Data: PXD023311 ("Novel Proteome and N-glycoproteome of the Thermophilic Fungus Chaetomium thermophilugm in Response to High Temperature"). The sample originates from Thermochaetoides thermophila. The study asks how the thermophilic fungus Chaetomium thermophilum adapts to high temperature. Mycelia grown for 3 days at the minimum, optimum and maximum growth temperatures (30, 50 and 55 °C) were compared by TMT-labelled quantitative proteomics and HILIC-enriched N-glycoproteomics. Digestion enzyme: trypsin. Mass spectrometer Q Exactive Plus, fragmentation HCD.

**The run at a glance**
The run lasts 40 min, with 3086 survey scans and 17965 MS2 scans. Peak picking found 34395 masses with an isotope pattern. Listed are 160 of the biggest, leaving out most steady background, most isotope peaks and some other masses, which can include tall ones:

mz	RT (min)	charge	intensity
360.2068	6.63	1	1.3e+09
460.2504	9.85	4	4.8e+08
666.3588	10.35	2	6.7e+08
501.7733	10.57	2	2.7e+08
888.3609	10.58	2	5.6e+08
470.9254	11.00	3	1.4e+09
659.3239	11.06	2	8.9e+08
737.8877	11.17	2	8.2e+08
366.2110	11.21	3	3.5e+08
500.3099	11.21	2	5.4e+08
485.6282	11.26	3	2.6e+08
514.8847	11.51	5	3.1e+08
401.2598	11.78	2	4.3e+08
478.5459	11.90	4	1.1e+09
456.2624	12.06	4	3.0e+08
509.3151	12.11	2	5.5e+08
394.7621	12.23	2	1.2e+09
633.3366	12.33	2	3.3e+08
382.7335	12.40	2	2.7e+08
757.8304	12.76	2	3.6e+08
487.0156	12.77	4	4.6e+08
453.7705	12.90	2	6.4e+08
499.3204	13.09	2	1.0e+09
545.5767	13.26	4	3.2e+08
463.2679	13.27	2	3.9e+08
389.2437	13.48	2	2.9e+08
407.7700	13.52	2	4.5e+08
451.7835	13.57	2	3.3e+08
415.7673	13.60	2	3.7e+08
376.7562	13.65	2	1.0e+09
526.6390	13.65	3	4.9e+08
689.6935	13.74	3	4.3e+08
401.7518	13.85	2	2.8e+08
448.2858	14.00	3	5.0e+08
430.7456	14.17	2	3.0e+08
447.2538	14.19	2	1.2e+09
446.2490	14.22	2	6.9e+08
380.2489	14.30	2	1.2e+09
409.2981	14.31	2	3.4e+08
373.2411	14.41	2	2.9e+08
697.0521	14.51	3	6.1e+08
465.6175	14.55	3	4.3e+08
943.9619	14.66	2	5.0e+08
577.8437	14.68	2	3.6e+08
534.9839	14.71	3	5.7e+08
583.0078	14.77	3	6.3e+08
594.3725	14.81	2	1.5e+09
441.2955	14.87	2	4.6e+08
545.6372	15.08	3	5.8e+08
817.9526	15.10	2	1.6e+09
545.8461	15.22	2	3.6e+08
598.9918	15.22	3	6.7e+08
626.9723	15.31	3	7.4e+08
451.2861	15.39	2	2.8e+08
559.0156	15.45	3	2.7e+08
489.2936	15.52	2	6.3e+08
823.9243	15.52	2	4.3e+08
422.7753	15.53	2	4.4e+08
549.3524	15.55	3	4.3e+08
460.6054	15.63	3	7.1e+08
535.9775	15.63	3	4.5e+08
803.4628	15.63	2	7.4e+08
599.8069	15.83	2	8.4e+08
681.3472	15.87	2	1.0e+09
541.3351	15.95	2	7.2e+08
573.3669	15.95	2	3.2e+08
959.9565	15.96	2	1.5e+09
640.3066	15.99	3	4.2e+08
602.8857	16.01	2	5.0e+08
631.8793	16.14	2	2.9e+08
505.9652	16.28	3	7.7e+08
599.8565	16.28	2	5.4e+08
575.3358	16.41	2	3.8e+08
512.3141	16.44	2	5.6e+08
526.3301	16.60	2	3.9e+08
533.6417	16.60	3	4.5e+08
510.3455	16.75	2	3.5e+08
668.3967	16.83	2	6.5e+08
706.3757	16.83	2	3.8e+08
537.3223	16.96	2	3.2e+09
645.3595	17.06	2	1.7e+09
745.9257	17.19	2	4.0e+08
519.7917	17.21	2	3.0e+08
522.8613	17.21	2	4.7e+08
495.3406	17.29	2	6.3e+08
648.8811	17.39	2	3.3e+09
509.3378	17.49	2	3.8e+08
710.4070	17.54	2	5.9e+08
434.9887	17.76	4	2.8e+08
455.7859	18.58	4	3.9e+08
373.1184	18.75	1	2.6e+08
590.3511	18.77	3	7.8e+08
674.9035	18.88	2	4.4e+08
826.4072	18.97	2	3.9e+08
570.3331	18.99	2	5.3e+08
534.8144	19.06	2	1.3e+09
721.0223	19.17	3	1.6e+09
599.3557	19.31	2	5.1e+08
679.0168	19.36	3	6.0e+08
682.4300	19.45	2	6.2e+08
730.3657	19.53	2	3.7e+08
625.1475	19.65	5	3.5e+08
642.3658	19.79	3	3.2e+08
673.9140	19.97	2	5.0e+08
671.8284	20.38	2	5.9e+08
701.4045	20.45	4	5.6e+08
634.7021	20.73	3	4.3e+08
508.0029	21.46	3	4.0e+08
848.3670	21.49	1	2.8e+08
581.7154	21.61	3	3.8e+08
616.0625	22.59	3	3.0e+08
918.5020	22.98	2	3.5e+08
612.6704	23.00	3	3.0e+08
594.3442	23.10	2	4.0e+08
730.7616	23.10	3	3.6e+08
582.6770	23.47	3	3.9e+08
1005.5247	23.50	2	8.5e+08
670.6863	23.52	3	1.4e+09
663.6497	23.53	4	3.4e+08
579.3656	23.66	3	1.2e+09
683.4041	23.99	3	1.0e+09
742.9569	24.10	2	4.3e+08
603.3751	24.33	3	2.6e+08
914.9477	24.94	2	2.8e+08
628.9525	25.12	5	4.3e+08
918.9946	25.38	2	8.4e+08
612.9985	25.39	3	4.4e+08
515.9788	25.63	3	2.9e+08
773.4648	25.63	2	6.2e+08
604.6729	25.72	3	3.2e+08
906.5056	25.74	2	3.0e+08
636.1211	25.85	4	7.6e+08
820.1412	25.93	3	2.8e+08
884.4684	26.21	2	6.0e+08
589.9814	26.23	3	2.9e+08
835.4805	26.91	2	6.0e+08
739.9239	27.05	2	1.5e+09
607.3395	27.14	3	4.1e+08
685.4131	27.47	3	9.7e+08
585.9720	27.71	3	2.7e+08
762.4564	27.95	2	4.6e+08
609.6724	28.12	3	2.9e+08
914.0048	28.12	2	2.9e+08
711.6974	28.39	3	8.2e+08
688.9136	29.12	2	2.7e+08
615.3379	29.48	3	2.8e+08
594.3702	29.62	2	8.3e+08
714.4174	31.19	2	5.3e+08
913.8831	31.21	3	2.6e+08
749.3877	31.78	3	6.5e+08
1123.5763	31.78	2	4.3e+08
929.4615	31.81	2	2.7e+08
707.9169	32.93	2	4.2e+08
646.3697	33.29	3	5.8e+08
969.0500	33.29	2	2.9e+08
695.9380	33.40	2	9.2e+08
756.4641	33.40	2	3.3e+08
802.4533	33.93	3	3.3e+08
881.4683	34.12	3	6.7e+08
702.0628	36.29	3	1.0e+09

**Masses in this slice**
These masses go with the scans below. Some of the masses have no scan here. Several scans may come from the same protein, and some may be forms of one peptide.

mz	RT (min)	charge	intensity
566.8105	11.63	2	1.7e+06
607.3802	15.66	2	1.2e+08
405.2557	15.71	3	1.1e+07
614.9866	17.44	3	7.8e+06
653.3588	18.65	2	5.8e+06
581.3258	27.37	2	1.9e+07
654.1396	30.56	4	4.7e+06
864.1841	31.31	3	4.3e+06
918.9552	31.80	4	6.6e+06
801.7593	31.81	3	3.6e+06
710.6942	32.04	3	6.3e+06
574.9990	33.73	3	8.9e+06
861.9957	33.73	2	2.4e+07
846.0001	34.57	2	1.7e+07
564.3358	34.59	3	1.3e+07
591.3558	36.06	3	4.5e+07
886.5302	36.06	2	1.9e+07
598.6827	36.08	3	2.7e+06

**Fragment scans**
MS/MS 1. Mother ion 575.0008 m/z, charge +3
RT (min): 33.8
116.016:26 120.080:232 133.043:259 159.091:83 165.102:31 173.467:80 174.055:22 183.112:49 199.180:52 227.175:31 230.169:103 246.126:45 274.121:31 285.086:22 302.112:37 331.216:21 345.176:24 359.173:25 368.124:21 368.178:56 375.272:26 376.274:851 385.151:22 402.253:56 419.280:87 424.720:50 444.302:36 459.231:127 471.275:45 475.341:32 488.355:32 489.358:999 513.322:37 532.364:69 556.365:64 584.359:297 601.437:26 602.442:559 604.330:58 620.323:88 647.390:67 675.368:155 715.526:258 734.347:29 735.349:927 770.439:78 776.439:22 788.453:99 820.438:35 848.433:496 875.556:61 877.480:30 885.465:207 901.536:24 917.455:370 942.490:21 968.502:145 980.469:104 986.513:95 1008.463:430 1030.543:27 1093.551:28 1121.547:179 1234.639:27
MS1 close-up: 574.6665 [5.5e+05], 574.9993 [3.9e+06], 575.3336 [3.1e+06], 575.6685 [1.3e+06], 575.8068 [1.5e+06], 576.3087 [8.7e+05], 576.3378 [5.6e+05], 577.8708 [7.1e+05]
Best hit: (tmt)-TAW(diox)DLC(cam)LLLK(tmt) [fairly high]
Protein: Ornithine aminotransferase (CTHT_0070940, G0SFI4, Chaetomium thermophilum)
Explained peaks:
ion	m/z
imm C(cam)	133.043
imm W	159.091
LL-CO internal	199.180
LL internal	227.175
whole tag	230.169
LC(cam)-CO internal	246.126
LC(cam) internal	274.121
b1	331.216
y1	376.274
b2	402.253
y2	489.358
y3	602.442
b3	620.323
y4	715.526
b4	735.349
a5	820.438
b5	848.433
y5	875.556
a6	980.469
b6	1008.463
a7	1093.551
b7	1121.547
b8	1234.639

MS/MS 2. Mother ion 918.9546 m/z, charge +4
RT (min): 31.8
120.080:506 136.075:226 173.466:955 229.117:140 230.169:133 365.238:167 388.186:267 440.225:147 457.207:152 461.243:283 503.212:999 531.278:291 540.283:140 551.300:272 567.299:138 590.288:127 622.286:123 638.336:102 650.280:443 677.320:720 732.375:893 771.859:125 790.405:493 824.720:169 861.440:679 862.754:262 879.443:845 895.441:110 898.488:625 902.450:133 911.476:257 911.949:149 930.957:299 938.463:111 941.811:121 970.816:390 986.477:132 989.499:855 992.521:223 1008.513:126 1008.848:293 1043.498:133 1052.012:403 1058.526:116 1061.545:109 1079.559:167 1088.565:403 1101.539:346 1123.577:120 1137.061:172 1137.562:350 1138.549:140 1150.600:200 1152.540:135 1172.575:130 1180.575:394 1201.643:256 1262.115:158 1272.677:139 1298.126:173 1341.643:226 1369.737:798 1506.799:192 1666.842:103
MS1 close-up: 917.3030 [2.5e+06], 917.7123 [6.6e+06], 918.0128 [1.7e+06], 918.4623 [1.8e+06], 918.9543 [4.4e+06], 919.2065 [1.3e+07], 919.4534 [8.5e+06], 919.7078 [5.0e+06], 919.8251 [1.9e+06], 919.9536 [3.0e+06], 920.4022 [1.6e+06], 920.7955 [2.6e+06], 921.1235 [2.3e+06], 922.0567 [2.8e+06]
Best hit: (tmt)-Q(-nh3)YLDFLSAYSAVNQGHC(cam)HPALVQALSEQASR [medium]
Protein: Ornithine aminotransferase (CTHT_0070940, G0SFI4, Chaetomium thermophilum), if the peptide is right
Explained peaks:
ion	m/z
imm F	120.080
imm Y	136.075
LD internal	229.117
whole tag	230.169
y4	461.243
y5	590.288
y6	677.320
b4	732.375
y7	790.405
b20+++	824.720
y8	861.440
b5	879.443
b22+++	895.441
y16++	902.450
y17++	930.957
y18-NH3++	986.477
y9	989.499
b6	992.521
y19-NH3++	1043.498
y19++	1052.012
b7-H2O	1061.545
b7	1079.559
y10	1088.565
y20++	1101.539
y21++	1137.061
y21++ M+1	1137.562
b8	1150.600
b18++	1152.540
y22++	1180.575
y11	1201.643
y23++	1262.115
y12	1272.677
y13	1369.737
y14	1506.799
y15	1666.842

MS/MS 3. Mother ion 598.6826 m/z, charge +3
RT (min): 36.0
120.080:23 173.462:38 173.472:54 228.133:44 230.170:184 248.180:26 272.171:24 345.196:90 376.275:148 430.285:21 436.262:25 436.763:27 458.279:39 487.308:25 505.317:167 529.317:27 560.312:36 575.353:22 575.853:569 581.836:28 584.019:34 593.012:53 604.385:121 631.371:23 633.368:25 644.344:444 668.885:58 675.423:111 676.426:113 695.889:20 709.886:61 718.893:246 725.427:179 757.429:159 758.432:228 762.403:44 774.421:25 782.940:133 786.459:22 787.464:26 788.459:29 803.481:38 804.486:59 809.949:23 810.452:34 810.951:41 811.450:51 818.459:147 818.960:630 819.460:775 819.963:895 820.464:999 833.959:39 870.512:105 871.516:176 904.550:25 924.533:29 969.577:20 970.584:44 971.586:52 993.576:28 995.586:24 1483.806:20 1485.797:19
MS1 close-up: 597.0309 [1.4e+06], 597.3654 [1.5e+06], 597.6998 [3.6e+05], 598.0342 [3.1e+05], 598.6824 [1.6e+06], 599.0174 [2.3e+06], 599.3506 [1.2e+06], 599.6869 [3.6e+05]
Best hit: no peptide assigned

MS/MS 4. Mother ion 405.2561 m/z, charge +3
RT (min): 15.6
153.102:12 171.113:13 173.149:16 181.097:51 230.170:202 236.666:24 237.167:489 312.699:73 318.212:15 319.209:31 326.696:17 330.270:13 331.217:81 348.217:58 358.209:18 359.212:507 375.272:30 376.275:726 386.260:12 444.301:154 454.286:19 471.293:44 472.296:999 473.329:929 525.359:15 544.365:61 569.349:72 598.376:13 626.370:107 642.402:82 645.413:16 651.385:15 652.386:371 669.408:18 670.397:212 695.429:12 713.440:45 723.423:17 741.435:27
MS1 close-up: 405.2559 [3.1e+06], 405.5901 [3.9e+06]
Best hit: (tmt)-ELPTAPK(tmt) [high]
Protein: Ornithine aminotransferase (CTHT_0070940, G0SFI4, Chaetomium thermophilum)
Explained peaks:
ion	m/z
whole tag	230.170
y2++	237.167
a1	331.217
b1	359.212
y1	376.275
a2	444.301
b2-H2O	454.286
b2	472.296
y2	473.329
y3	544.365
b3	569.349
a4	642.402
y4	645.413
b4-H2O	652.386
b4	670.397
a5	713.440
b5-H2O	723.423
b5	741.435

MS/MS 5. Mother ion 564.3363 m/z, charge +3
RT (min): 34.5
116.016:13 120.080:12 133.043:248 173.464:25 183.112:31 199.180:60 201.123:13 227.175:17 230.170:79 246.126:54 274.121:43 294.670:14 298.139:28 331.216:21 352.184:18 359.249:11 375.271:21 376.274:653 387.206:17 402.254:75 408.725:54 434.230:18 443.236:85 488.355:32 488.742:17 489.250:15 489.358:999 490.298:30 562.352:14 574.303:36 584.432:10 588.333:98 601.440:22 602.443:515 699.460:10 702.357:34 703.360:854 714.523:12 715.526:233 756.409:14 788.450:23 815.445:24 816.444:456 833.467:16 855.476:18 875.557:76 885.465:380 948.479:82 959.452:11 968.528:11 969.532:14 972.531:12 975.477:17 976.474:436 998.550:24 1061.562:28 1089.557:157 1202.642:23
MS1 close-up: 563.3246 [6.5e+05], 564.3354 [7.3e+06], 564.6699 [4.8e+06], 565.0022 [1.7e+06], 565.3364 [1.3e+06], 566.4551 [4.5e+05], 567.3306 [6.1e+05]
Against scan 1, this peptide measures about 31.99 Da lighter. Recurring here: scan 1's b1, b2, y1, y2, y3, y4 and y5. Moved by the same mass: scan 1's b3 to 588.333, b4 to 703.360, b5 to 816.444, b6 to 976.474, b7 to 1089.557.
Best hit: (tmt)-TAWDLC(cam)LLLK(tmt) [high]
Protein: Ornithine aminotransferase (CTHT_0070940, G0SFI4, Chaetomium thermophilum)
Explained peaks:
ion	m/z
imm C(cam)	133.043
LL-CO internal	199.180
LL internal	227.175
whole tag	230.170
LC(cam)-CO internal	246.126
LC(cam) internal	274.121
b1	331.216
y1-NH3	359.249
y1	376.274
LC(cam)L internal	387.206
b2	402.254
y2	489.358
y3-H2O	584.432
b3	588.333
y3	602.443
b4	703.360
y4	715.526
a5	788.450
b5	816.444
y5	875.557
a6	948.479
b6	976.474
a7	1061.562
b7	1089.557
b8	1202.642

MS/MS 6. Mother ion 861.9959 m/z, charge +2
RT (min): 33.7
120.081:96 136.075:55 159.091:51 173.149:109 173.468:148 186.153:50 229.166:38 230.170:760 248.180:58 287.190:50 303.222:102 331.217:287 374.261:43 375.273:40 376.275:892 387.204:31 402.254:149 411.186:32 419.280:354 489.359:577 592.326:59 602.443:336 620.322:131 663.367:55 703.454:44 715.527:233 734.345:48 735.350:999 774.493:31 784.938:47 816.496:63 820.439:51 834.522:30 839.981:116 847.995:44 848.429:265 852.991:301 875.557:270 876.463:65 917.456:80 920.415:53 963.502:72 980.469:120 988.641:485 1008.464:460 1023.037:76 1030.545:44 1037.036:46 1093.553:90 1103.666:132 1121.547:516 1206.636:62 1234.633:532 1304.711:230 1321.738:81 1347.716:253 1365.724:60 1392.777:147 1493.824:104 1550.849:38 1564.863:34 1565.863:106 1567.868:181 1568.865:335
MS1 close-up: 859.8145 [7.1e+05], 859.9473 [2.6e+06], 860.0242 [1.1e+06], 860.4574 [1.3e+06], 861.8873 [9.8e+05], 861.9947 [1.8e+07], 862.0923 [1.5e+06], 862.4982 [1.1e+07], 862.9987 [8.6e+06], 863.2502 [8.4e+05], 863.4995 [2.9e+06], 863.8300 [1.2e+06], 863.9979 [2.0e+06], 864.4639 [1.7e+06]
The same neutral mass as scan 1, in a different charge state and at about the same time. The peaks in common include scan 1's b6, b7, b8, y1, y2, y3, y4 and y5.
Best hit: (tmt)-TAW(diox)DLC(cam)LLLK(tmt) [fairly high]
Protein: Ornithine aminotransferase (CTHT_0070940, G0SFI4, Chaetomium thermophilum)
Explained peaks:
ion	m/z
imm W	159.091
whole tag	230.170
a1	303.222
b1	331.217
a2	374.261
y1	376.275
LC(cam)L internal	387.204
b2	402.254
y2	489.359
a3	592.326
y3	602.443
b3	620.322
y4	715.527
b4	735.350
a5	820.439
b5	848.429
p-H2O++	852.991
y5	875.557
a6	980.469
y6	988.641
b6	1008.464
a7	1093.553
y7	1103.666
b7	1121.547
a8	1206.636
b8	1234.633
y8-NH3	1304.711
y8	1321.738
b9	1347.716
y9	1392.777

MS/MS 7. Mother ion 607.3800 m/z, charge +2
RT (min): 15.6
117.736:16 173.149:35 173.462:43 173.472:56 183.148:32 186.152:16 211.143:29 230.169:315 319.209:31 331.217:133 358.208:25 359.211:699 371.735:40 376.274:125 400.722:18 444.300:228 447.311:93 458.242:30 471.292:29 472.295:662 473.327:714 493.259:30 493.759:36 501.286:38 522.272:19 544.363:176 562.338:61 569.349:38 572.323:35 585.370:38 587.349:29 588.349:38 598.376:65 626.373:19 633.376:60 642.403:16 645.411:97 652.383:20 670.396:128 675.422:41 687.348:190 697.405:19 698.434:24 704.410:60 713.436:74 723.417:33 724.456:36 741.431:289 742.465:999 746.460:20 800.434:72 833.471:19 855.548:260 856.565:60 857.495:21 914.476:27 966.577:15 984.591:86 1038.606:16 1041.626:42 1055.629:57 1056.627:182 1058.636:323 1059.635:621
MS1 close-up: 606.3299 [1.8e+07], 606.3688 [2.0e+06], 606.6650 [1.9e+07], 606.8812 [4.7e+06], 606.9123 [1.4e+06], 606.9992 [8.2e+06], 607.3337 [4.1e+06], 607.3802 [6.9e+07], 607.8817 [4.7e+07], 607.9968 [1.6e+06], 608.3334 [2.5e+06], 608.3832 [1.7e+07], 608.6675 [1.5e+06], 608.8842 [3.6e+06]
Same neutral mass as scan 4, in a different charge state and at about the same time. Recurring here: that scan's b2, b3, b4, b5, y1, y2, y3 and y4.
Best hit: (tmt)-ELPTAPK(tmt) [high]
Protein: Ornithine aminotransferase (CTHT_0070940, G0SFI4, Chaetomium thermophilum)
Explained peaks:
ion	m/z
LP-CO internal	183.148
LP internal	211.143
whole tag	230.169
a1	331.217
b1	359.211
y5++	371.735
y1	376.274
a2	444.300
b2	472.295
y2	473.327
y3	544.363
b3	569.349
p-H2O++	598.376
a4	642.403
y4	645.411
b4-H2O	652.383
b4	670.396
a5	713.436
b5-H2O	723.417
y5-H2O	724.456
b5	741.431
y5	742.465
y6	855.548
Another precursor seems to contribute: (tmt)-AAEADLNAGAAADAK(tmt), 3+, precursor 606.33. Ions: y2 447.311, b3 501.286, y3 562.338, b4 572.323, y4 633.376, b5 687.348, y5 704.410, b6 800.434, b7 914.476

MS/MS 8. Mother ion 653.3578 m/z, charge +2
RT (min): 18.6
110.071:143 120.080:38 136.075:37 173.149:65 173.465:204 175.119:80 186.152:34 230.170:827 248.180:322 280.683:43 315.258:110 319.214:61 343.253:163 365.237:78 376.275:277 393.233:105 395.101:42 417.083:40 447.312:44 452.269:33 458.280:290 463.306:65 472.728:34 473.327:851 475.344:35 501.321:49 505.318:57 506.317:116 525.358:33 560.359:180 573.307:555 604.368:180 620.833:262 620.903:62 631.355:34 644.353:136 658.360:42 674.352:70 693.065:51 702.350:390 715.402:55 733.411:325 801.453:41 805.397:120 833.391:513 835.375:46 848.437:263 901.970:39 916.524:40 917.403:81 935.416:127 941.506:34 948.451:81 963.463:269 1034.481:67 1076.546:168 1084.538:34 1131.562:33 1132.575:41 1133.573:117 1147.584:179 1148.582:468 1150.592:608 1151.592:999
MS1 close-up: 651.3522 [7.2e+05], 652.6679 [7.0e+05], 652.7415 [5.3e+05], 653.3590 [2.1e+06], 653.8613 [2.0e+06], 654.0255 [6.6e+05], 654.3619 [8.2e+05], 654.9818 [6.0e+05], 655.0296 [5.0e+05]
Best hit: (tmt)-LDDEMPK(tmt) [high]
Protein: Oxidoreductase-like protein (CTHT_0032850, G0S5G2, Chaetomium thermophilum)
Explained peaks:
ion	m/z
whole tag	230.170
a1	315.258
b1	343.253
y1	376.275
b2	458.280
y2	473.327
b3	573.307
y3	604.368
p-H2O++	644.353
a4	674.352
b4	702.350
y4-H2O	715.402
y4	733.411
a5	805.397
b5	833.391
y5	848.437
y6	963.463

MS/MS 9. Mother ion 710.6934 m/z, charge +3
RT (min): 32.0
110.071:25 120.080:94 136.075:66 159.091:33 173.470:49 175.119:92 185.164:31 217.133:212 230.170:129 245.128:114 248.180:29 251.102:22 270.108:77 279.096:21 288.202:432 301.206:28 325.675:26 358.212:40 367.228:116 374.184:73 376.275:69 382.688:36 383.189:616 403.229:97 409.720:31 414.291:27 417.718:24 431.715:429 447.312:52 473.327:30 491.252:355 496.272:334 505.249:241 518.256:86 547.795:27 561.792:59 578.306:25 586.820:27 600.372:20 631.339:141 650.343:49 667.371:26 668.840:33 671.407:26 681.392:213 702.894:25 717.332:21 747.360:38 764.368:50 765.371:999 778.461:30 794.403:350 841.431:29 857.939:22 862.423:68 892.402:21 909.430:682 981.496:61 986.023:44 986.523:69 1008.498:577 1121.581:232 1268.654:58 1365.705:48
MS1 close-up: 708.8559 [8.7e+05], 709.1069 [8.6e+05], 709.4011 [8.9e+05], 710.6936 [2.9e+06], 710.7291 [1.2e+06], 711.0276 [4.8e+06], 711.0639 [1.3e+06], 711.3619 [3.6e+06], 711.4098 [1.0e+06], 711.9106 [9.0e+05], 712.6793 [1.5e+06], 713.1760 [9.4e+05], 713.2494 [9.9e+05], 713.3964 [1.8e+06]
Best hit: (tmt)-HEPGDPFLVDYIDDLR [high]
Protein: Oxidoreductase-like protein (CTHT_0032850, G0S5G2, Chaetomium thermophilum)
Explained peaks:
ion	m/z
imm H	110.071
imm F	120.080
imm Y	136.075
y1	175.119
PF-CO internal	217.133
whole tag	230.170
PF internal	245.128
DY-CO internal	251.102
PGD internal	270.108
DY internal	279.096
y2	288.202
b4++	325.675
PFL internal	358.212
b1	367.228
b5-H2O++	374.184
b5++	383.189
y3	403.229
b6++	431.715
LVDY internal	491.252
b2	496.272
b7++	505.249
y4	518.256
b8++	561.792
y5	631.339
b4	650.343
b10++	668.840
b5-H2O	747.360
b5	765.371
y6	794.403
b6	862.423
y7-NH3	892.402
y7	909.430
y8	1008.498
y9	1121.581
y10	1268.654
y11	1365.705

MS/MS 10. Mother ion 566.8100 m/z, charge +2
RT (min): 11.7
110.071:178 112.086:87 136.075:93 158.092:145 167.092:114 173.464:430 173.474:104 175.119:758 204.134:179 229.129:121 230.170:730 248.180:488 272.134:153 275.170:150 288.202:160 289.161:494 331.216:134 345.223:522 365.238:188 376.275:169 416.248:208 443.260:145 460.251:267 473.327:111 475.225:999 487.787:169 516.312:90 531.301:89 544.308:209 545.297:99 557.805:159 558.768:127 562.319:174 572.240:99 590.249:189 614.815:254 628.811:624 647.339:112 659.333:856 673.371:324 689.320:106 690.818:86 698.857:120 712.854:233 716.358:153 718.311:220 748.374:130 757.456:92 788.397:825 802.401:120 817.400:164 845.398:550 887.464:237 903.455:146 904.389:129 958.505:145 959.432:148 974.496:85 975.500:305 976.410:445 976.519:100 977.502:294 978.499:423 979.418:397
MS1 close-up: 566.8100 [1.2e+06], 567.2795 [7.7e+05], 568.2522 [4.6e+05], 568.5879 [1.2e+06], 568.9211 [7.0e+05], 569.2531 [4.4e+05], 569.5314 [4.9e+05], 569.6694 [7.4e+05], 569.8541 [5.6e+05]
Best hit: (tmt)-TLNDDVAR [high]
Protein: Gem-associated protein 5 TPR domain-containing protein (CTHT_0005550, G0RY61, Chaetomium thermophilum)
Explained peaks:
ion	m/z
imm R-NH3	112.086
y1-NH3	158.092
y1	175.119
y2-NH3	229.129
whole tag	230.170
b1	331.216
y3	345.223
y4	460.251
p-H2O++	557.805
b4	673.371
y6	689.320
b5	788.397
y7	802.401
b6	887.464
b7	958.505

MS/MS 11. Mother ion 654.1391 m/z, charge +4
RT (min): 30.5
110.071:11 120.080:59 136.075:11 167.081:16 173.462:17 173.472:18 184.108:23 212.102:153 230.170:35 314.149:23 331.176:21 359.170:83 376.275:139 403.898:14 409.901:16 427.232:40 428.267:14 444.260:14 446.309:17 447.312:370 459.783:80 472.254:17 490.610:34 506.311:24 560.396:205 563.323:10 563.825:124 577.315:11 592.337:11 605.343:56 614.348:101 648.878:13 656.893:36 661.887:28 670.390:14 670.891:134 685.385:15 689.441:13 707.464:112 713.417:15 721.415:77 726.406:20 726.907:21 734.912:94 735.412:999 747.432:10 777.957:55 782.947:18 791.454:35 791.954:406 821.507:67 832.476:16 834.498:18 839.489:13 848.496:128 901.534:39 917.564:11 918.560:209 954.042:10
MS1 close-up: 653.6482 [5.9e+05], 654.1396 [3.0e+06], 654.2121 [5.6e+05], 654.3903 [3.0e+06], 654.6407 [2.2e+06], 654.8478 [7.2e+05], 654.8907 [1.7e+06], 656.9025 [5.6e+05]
Best hit: (tmt)-K(tmt)MHGVDTLEILPNFLAK(tmt) [high]
Protein: G domain-containing protein (CTHT_0071850, G0SFR6, Chaetomium thermophilum)
Explained peaks:
ion	m/z
imm H	110.071
imm F	120.080
PN-CO internal	184.108
PN internal	212.102
whole tag	230.170
PNF internal	359.170
y1	376.275
b7+++	409.901
b3++	428.267
y2	447.312
y6++	459.783
LPNF internal	472.254
b9+++	490.610
b5++	506.311
y3	560.396
b6++	563.825
b7-H2O++	605.343
b7++	614.348
b8-H2O++	661.887
b8++	670.891
b14+++	685.385
y4	707.464
b9-H2O++	726.406
b9-H2O++ M+1	726.907
b9++	735.412
b10-H2O++	782.947
b10++	791.954
y5	821.507
b11-H2O++	839.489
b11++	848.496
y6-NH3	901.534
y6	918.560
b13++	954.042

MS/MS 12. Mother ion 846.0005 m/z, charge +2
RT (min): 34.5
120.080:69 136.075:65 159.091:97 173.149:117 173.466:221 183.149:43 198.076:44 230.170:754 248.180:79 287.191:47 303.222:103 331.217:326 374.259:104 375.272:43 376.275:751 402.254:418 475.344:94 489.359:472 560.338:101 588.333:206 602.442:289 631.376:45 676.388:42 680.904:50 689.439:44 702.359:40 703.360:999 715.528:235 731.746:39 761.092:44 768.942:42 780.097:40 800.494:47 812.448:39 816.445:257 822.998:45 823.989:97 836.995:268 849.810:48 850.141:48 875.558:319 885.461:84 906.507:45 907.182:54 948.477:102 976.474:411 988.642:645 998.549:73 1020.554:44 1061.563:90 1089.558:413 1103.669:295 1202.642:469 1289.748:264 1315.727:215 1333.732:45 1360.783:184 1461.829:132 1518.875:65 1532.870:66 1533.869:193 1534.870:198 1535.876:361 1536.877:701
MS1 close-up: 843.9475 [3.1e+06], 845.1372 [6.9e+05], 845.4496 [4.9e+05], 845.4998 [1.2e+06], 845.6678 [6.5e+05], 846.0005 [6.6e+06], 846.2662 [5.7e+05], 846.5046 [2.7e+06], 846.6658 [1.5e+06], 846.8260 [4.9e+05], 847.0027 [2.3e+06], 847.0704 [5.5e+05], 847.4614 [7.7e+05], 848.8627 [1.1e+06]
The same neutral mass as scan 5, at another charge and at about the same time. Shared peaks include scan 5's b6, b7, b8, y1, y2, y3, y4 and y5.
Best hit: (tmt)-TAWDLC(cam)LLLK(tmt) [high]
Protein: Ornithine aminotransferase (CTHT_0070940, G0SFI4, Chaetomium thermophilum)
Explained peaks:
ion	m/z
imm W	159.091
whole tag	230.170
a1	303.222
b1	331.217
a2	374.259
y1	376.275
b2	402.254
y2	489.359
a3	560.338
b3	588.333
y3	602.442
b4	703.360
y4	715.528
b5	816.445
p-H2O++	836.995
y5	875.558
a6	948.477
b6	976.474
y6	988.642
a7	1061.563
b7	1089.558
y7	1103.669
b8	1202.642
y8	1289.748
b9	1315.727
y9	1360.783

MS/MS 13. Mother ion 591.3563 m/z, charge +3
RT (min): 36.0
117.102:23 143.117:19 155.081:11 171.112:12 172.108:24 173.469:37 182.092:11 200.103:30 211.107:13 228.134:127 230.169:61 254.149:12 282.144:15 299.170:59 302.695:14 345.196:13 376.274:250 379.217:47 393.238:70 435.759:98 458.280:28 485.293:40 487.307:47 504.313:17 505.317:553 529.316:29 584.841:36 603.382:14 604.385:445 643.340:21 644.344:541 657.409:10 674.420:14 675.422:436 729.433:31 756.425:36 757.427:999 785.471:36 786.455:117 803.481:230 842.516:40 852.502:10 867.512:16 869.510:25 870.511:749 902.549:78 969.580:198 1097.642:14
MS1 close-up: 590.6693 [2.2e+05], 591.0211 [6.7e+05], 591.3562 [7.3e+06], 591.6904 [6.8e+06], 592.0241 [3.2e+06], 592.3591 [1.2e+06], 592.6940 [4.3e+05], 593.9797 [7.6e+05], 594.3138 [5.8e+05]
Best hit: (tmt)-DIADLIVQAVEK(tmt) [high]
Protein: G domain-containing protein (CTHT_0071850, G0SFR6, Chaetomium thermophilum)
Explained peaks:
ion	m/z
AV-CO internal	143.117
AV internal	171.112
QA-CO internal	172.108
QA internal	200.103
VQ internal	228.134
whole tag	230.169
VQA internal	299.170
y3++	302.695
b1	345.196
y1	376.274
y5-H2O++	393.238
b2	458.280
y2-H2O	487.307
y2	505.317
b3	529.316
y3	604.385
b4	644.344
y4-H2O	657.409
y4	675.422
a5	729.433
b5	757.427
y5-H2O	785.471
y5-NH3	786.455
y5	803.481
a6	842.516
b6-H2O	852.502
b6	870.511
y6	902.549
b7	969.580
b8	1097.642

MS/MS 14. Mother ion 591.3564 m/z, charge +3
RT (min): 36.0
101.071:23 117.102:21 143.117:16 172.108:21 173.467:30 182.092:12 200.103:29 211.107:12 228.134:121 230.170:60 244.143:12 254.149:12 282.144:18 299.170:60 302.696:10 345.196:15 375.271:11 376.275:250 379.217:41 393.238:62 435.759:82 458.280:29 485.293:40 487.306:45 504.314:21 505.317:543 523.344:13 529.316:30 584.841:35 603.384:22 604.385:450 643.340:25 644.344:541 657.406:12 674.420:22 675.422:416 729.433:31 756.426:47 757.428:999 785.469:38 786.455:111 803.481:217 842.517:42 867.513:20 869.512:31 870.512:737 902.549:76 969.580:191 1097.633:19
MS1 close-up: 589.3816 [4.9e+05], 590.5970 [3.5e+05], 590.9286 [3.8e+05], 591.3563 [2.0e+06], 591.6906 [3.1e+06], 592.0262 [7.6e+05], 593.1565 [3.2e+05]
The same precursor as scan 13 and at about the same time. Recurring here: scan 13's b8, y1, y2, y3, y3++, y4, y5 and y6.
Best hit: (tmt)-DIADLIVQAVEK(tmt) [high]
Protein: G domain-containing protein (CTHT_0071850, G0SFR6, Chaetomium thermophilum)
Explained peaks:
ion	m/z
imm Q	101.071
QA-CO internal	172.108
QA internal	200.103
VQ internal	228.134
whole tag	230.170
VQA internal	299.170
y3++	302.696
b1	345.196
y1	376.275
y5-H2O++	393.238
b2	458.280
y2-H2O	487.306
y2	505.317
b3	529.316
y3	604.385
b4	644.344
y4-H2O	657.406
y4	675.422
a5	729.433
b5	757.428
y5-H2O	785.469
y5-NH3	786.455
y5	803.481
a6	842.517
b6	870.512
y6	902.549
b7	969.580
b8	1097.633

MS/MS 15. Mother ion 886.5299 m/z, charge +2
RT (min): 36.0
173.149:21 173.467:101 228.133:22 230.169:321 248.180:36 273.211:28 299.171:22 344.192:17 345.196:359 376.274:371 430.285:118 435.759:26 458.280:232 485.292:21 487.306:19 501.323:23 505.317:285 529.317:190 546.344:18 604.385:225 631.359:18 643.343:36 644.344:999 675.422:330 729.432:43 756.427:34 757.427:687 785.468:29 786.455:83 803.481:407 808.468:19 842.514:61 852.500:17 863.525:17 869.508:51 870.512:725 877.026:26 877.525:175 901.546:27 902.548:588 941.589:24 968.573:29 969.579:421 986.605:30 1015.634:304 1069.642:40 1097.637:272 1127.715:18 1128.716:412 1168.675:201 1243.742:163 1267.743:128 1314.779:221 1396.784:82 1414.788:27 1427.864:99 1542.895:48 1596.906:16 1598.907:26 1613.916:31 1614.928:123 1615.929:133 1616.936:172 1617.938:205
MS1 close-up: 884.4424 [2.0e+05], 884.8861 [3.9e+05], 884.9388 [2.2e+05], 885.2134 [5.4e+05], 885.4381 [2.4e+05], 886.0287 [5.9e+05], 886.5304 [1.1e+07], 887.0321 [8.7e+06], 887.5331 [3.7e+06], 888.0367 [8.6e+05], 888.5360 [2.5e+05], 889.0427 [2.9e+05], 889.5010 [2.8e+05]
The same neutral mass as scan 13, in a different charge state and at about the same time. Recurring here: scan 13's b7, b8, y1, y2, y3, y4, y5 and y6.
Best hit: (tmt)-DIADLIVQAVEK(tmt) [high]
Protein: G domain-containing protein (CTHT_0071850, G0SFR6, Chaetomium thermophilum)
Explained peaks:
ion	m/z
VQ internal	228.133
whole tag	230.169
VQA internal	299.171
b1	345.196
y1	376.274
a2	430.285
b2	458.280
y2-H2O	487.306
a3	501.323
y2	505.317
b3	529.317
y3	604.385
b4	644.344
y4	675.422
a5	729.432
b5	757.427
y5-H2O	785.468
y5-NH3	786.455
y5	803.481
a6	842.514
b6-H2O	852.500
b6	870.512
p-H2O++	877.525
y6	902.548
a7	941.589
b7	969.579
y7	1015.634
a8	1069.642
b8	1097.637
y8	1128.716
b9	1168.675
y9	1243.742
b10	1267.743
y10	1314.779
b11	1396.784
y11	1427.864

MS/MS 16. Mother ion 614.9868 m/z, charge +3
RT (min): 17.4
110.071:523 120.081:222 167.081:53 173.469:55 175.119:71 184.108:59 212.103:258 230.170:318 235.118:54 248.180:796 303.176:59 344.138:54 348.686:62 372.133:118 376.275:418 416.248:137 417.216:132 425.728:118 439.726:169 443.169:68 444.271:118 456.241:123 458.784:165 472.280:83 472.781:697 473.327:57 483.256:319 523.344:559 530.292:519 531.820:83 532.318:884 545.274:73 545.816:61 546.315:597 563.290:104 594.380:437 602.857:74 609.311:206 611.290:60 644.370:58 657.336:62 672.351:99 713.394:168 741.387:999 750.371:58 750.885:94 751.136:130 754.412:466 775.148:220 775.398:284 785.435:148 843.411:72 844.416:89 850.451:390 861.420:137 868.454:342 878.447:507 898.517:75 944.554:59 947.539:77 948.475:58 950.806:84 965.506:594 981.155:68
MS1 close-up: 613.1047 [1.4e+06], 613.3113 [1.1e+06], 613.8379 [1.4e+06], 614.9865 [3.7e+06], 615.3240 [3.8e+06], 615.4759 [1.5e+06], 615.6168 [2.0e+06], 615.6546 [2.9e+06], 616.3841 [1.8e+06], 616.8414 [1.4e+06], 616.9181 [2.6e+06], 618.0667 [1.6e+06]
Best hit: (tmt)-WNPNHPNC(cam)AFK(tmt) [high]
Protein: Nucleoporin NUP57 (NUP57, G0S0R2, Chaetomium thermophilum)
Explained peaks:
ion	m/z
imm H	110.071
imm F	120.081
NP-CO internal	184.108
NP internal	212.103
whole tag	230.170
HP internal	235.118
PNC(cam) internal	372.133
y1	376.275
b1	416.248
b5++	439.726
PNC(cam)A internal	443.169
y6++	483.256
y2	523.344
b2	530.292
b7++	545.274
y3	594.380
p-NH3+++	609.311
y9++	657.336
a4	713.394
b4	741.387
y4	754.412
a5	850.451
b5-NH3	861.420
y5	868.454
b5	878.447
y6-NH3	948.475
y6	965.506

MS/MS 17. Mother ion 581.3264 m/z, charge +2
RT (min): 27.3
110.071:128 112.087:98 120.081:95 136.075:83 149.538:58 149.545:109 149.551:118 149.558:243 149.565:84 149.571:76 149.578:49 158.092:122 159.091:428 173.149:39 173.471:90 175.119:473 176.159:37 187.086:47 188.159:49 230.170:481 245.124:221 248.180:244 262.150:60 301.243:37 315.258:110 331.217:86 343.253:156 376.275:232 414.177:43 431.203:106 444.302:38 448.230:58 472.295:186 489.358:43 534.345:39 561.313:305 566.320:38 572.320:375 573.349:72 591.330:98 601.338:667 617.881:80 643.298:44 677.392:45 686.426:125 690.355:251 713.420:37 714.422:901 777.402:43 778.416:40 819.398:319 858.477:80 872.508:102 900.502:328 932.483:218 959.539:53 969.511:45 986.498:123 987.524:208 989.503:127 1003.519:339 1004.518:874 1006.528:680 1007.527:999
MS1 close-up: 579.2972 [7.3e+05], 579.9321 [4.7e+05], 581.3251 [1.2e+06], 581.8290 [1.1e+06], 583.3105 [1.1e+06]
Best hit: (tmt)-LEELWSR [high]
Protein: Nucleoporin NUP57 (NUP57, G0S0R2, Chaetomium thermophilum)
Explained peaks:
ion	m/z
imm R-NH3	112.087
y1-NH3	158.092
imm W	159.091
y1	175.119
whole tag	230.170
y2-NH3	245.124
y2	262.150
a1	315.258
b1	343.253
y3-NH3	431.203
a2	444.302
y3	448.230
b2	472.295
y4	561.313
p-H2O++	572.320
b3	601.338
a4	686.426
y5	690.355
b4	714.422
y6	819.398
a5	872.508
b5	900.502
a6	959.539
b6	987.524

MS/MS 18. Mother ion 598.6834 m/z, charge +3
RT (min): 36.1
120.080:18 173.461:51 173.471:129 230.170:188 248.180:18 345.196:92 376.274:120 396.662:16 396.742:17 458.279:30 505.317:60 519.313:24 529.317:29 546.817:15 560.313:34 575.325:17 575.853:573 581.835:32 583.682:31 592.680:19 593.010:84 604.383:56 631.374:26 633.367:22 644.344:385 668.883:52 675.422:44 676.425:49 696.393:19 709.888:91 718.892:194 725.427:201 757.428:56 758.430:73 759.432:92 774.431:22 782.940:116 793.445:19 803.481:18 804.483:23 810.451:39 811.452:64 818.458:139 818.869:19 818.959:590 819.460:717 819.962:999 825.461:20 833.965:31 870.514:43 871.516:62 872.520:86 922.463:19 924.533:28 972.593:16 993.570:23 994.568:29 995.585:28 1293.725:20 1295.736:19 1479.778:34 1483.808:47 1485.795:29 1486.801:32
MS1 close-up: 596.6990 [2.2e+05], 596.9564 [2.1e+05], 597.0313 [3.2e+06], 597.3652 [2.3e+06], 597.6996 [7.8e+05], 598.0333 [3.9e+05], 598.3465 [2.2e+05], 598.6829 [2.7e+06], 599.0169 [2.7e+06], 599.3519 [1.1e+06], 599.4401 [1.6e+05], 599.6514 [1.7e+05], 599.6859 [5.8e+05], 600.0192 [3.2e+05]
Best hit: unassigned

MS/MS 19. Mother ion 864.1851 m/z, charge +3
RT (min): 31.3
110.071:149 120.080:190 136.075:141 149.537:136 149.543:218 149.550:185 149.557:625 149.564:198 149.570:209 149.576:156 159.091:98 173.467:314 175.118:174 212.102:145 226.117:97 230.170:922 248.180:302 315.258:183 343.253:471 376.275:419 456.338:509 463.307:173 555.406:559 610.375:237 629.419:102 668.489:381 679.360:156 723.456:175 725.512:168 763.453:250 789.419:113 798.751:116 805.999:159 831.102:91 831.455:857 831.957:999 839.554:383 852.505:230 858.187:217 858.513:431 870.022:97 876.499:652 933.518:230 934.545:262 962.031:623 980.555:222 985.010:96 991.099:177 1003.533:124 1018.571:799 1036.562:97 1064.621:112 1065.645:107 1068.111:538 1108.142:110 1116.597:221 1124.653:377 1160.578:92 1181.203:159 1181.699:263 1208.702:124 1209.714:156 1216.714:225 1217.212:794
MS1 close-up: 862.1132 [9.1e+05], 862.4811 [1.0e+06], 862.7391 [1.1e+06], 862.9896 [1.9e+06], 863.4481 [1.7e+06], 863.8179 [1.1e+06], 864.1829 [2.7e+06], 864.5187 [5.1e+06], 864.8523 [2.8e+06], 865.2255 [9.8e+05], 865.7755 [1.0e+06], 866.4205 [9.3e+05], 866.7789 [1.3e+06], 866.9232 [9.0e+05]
Best hit: (tmt)-LLVLGNPESTK(tmt)QELFSK(tmt) [high]
Protein: G domain-containing protein (CTHT_0071850, G0SFR6, Chaetomium thermophilum)
Explained peaks:
ion	m/z
imm F	120.080
NP internal	212.102
whole tag	230.170
a1	315.258
b1	343.253
y1	376.275
b2	456.338
y2	463.307
b3	555.406
y3	610.375
b4	668.489
y4	723.456
b5	725.512
y9++	763.453
b11++	805.999
b6	839.554
y5	852.505
p-H2O+++	858.187
p-NH3+++	858.513
b12++	870.022
y11++	876.499
y12++	933.518
b13++	934.545
y13++	962.031
y6	980.555
b14++	991.099
y14++	1018.571
b15++	1064.621
b8	1065.645
y15++	1068.111
b16++	1108.142
y16++	1124.653

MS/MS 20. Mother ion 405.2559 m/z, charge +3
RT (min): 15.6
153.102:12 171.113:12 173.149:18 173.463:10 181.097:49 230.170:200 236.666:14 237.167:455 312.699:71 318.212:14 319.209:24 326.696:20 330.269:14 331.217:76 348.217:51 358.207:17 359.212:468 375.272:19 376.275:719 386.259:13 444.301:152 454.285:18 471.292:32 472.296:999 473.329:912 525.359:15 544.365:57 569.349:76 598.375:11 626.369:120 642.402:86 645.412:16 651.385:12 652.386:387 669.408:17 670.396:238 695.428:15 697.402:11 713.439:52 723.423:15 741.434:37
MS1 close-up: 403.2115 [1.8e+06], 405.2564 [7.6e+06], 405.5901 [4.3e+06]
The same neutral mass as scan 7, at another charge and at about the same time. Shared peaks include that scan's b2, b3, b4, b5, y1, y2, y3 and y4.
Best hit: (tmt)-ELPTAPK(tmt) [high]
Protein: Ornithine aminotransferase (CTHT_0070940, G0SFI4, Chaetomium thermophilum)
Explained peaks:
ion	m/z
whole tag	230.170
y2++	237.167
a1	331.217
b1	359.212
y1	376.275
a2	444.301
b2-H2O	454.285
b2	472.296
y2	473.329
y3	544.365
b3	569.349
a4	642.402
y4	645.412
b4-H2O	652.386
b4	670.396
a5	713.439
b5-H2O	723.423
b5	741.434

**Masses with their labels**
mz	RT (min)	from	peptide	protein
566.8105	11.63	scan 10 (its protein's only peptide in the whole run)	(tmt)-TLNDDVAR	Gem-associated protein 5 TPR domain-containing protein (G0RY61) (rests on one peptide)
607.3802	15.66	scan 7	(tmt)-ELPTAPK(tmt)	Ornithine aminotransferase (G0SFI4)
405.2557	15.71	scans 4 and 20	(tmt)-ELPTAPK(tmt)	Ornithine aminotransferase (G0SFI4)
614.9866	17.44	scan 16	(tmt)-WNPNHPNC(cam)AFK(tmt)	NUP57
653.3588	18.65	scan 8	(tmt)-LDDEMPK(tmt)	Oxidoreductase-like protein (G0S5G2)
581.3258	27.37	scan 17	(tmt)-LEELWSR	NUP57
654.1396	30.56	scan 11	(tmt)-K(tmt)MHGVDTLEILPNFLAK(tmt)	G domain-containing protein (G0SFR6)
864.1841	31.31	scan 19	(tmt)-LLVLGNPESTK(tmt)QELFSK(tmt)	G domain-containing protein (G0SFR6)
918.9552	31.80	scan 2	(tmt)-Q(-nh3)YLDFLSAYSAVNQGHC(cam)HPALVQALSEQASR (uncertain)	Ornithine aminotransferase (G0SFI4), if the peptide is right
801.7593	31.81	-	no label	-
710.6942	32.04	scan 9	(tmt)-HEPGDPFLVDYIDDLR	Oxidoreductase-like protein (G0S5G2)
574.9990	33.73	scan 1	(tmt)-TAW(diox)DLC(cam)LLLK(tmt)	Ornithine aminotransferase (G0SFI4)
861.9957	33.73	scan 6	(tmt)-TAW(diox)DLC(cam)LLLK(tmt)	Ornithine aminotransferase (G0SFI4)
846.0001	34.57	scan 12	(tmt)-TAWDLC(cam)LLLK(tmt)	Ornithine aminotransferase (G0SFI4)
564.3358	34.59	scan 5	(tmt)-TAWDLC(cam)LLLK(tmt)	Ornithine aminotransferase (G0SFI4)
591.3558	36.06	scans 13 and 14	(tmt)-DIADLIVQAVEK(tmt)	G domain-containing protein (G0SFR6)
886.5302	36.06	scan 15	(tmt)-DIADLIVQAVEK(tmt)	G domain-containing protein (G0SFR6)
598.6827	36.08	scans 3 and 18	no label	-

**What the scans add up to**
- Scans 1, 4, 5, 6, 7, 12 and 20: 2 peptides of Ornithine aminotransferase (CTHT_0070940, G0SFI4, Chaetomium thermophilum). These scans cover residues 388-397 and 437-443 of its 447 residues. Scan 2 may belong here too.
- Scans 8 and 9: 2 peptides of Oxidoreductase-like protein (CTHT_0032850, G0S5G2, Chaetomium thermophilum). These scans cover residues 87-102 and 210-216 of its 432 residues.
- Scans 11, 13, 14, 15 and 19: 3 peptides of G domain-containing protein (CTHT_0071850, G0SFR6, Chaetomium thermophilum). These scans cover residues 27-43, 279-295 and 449-460 of its 521 residues.
- Scans 16 and 17: 2 peptides of Nucleoporin NUP57 (NUP57, G0S0R2, Chaetomium thermophilum). These scans cover residues 89-99 and 246-252 of its 326 residues.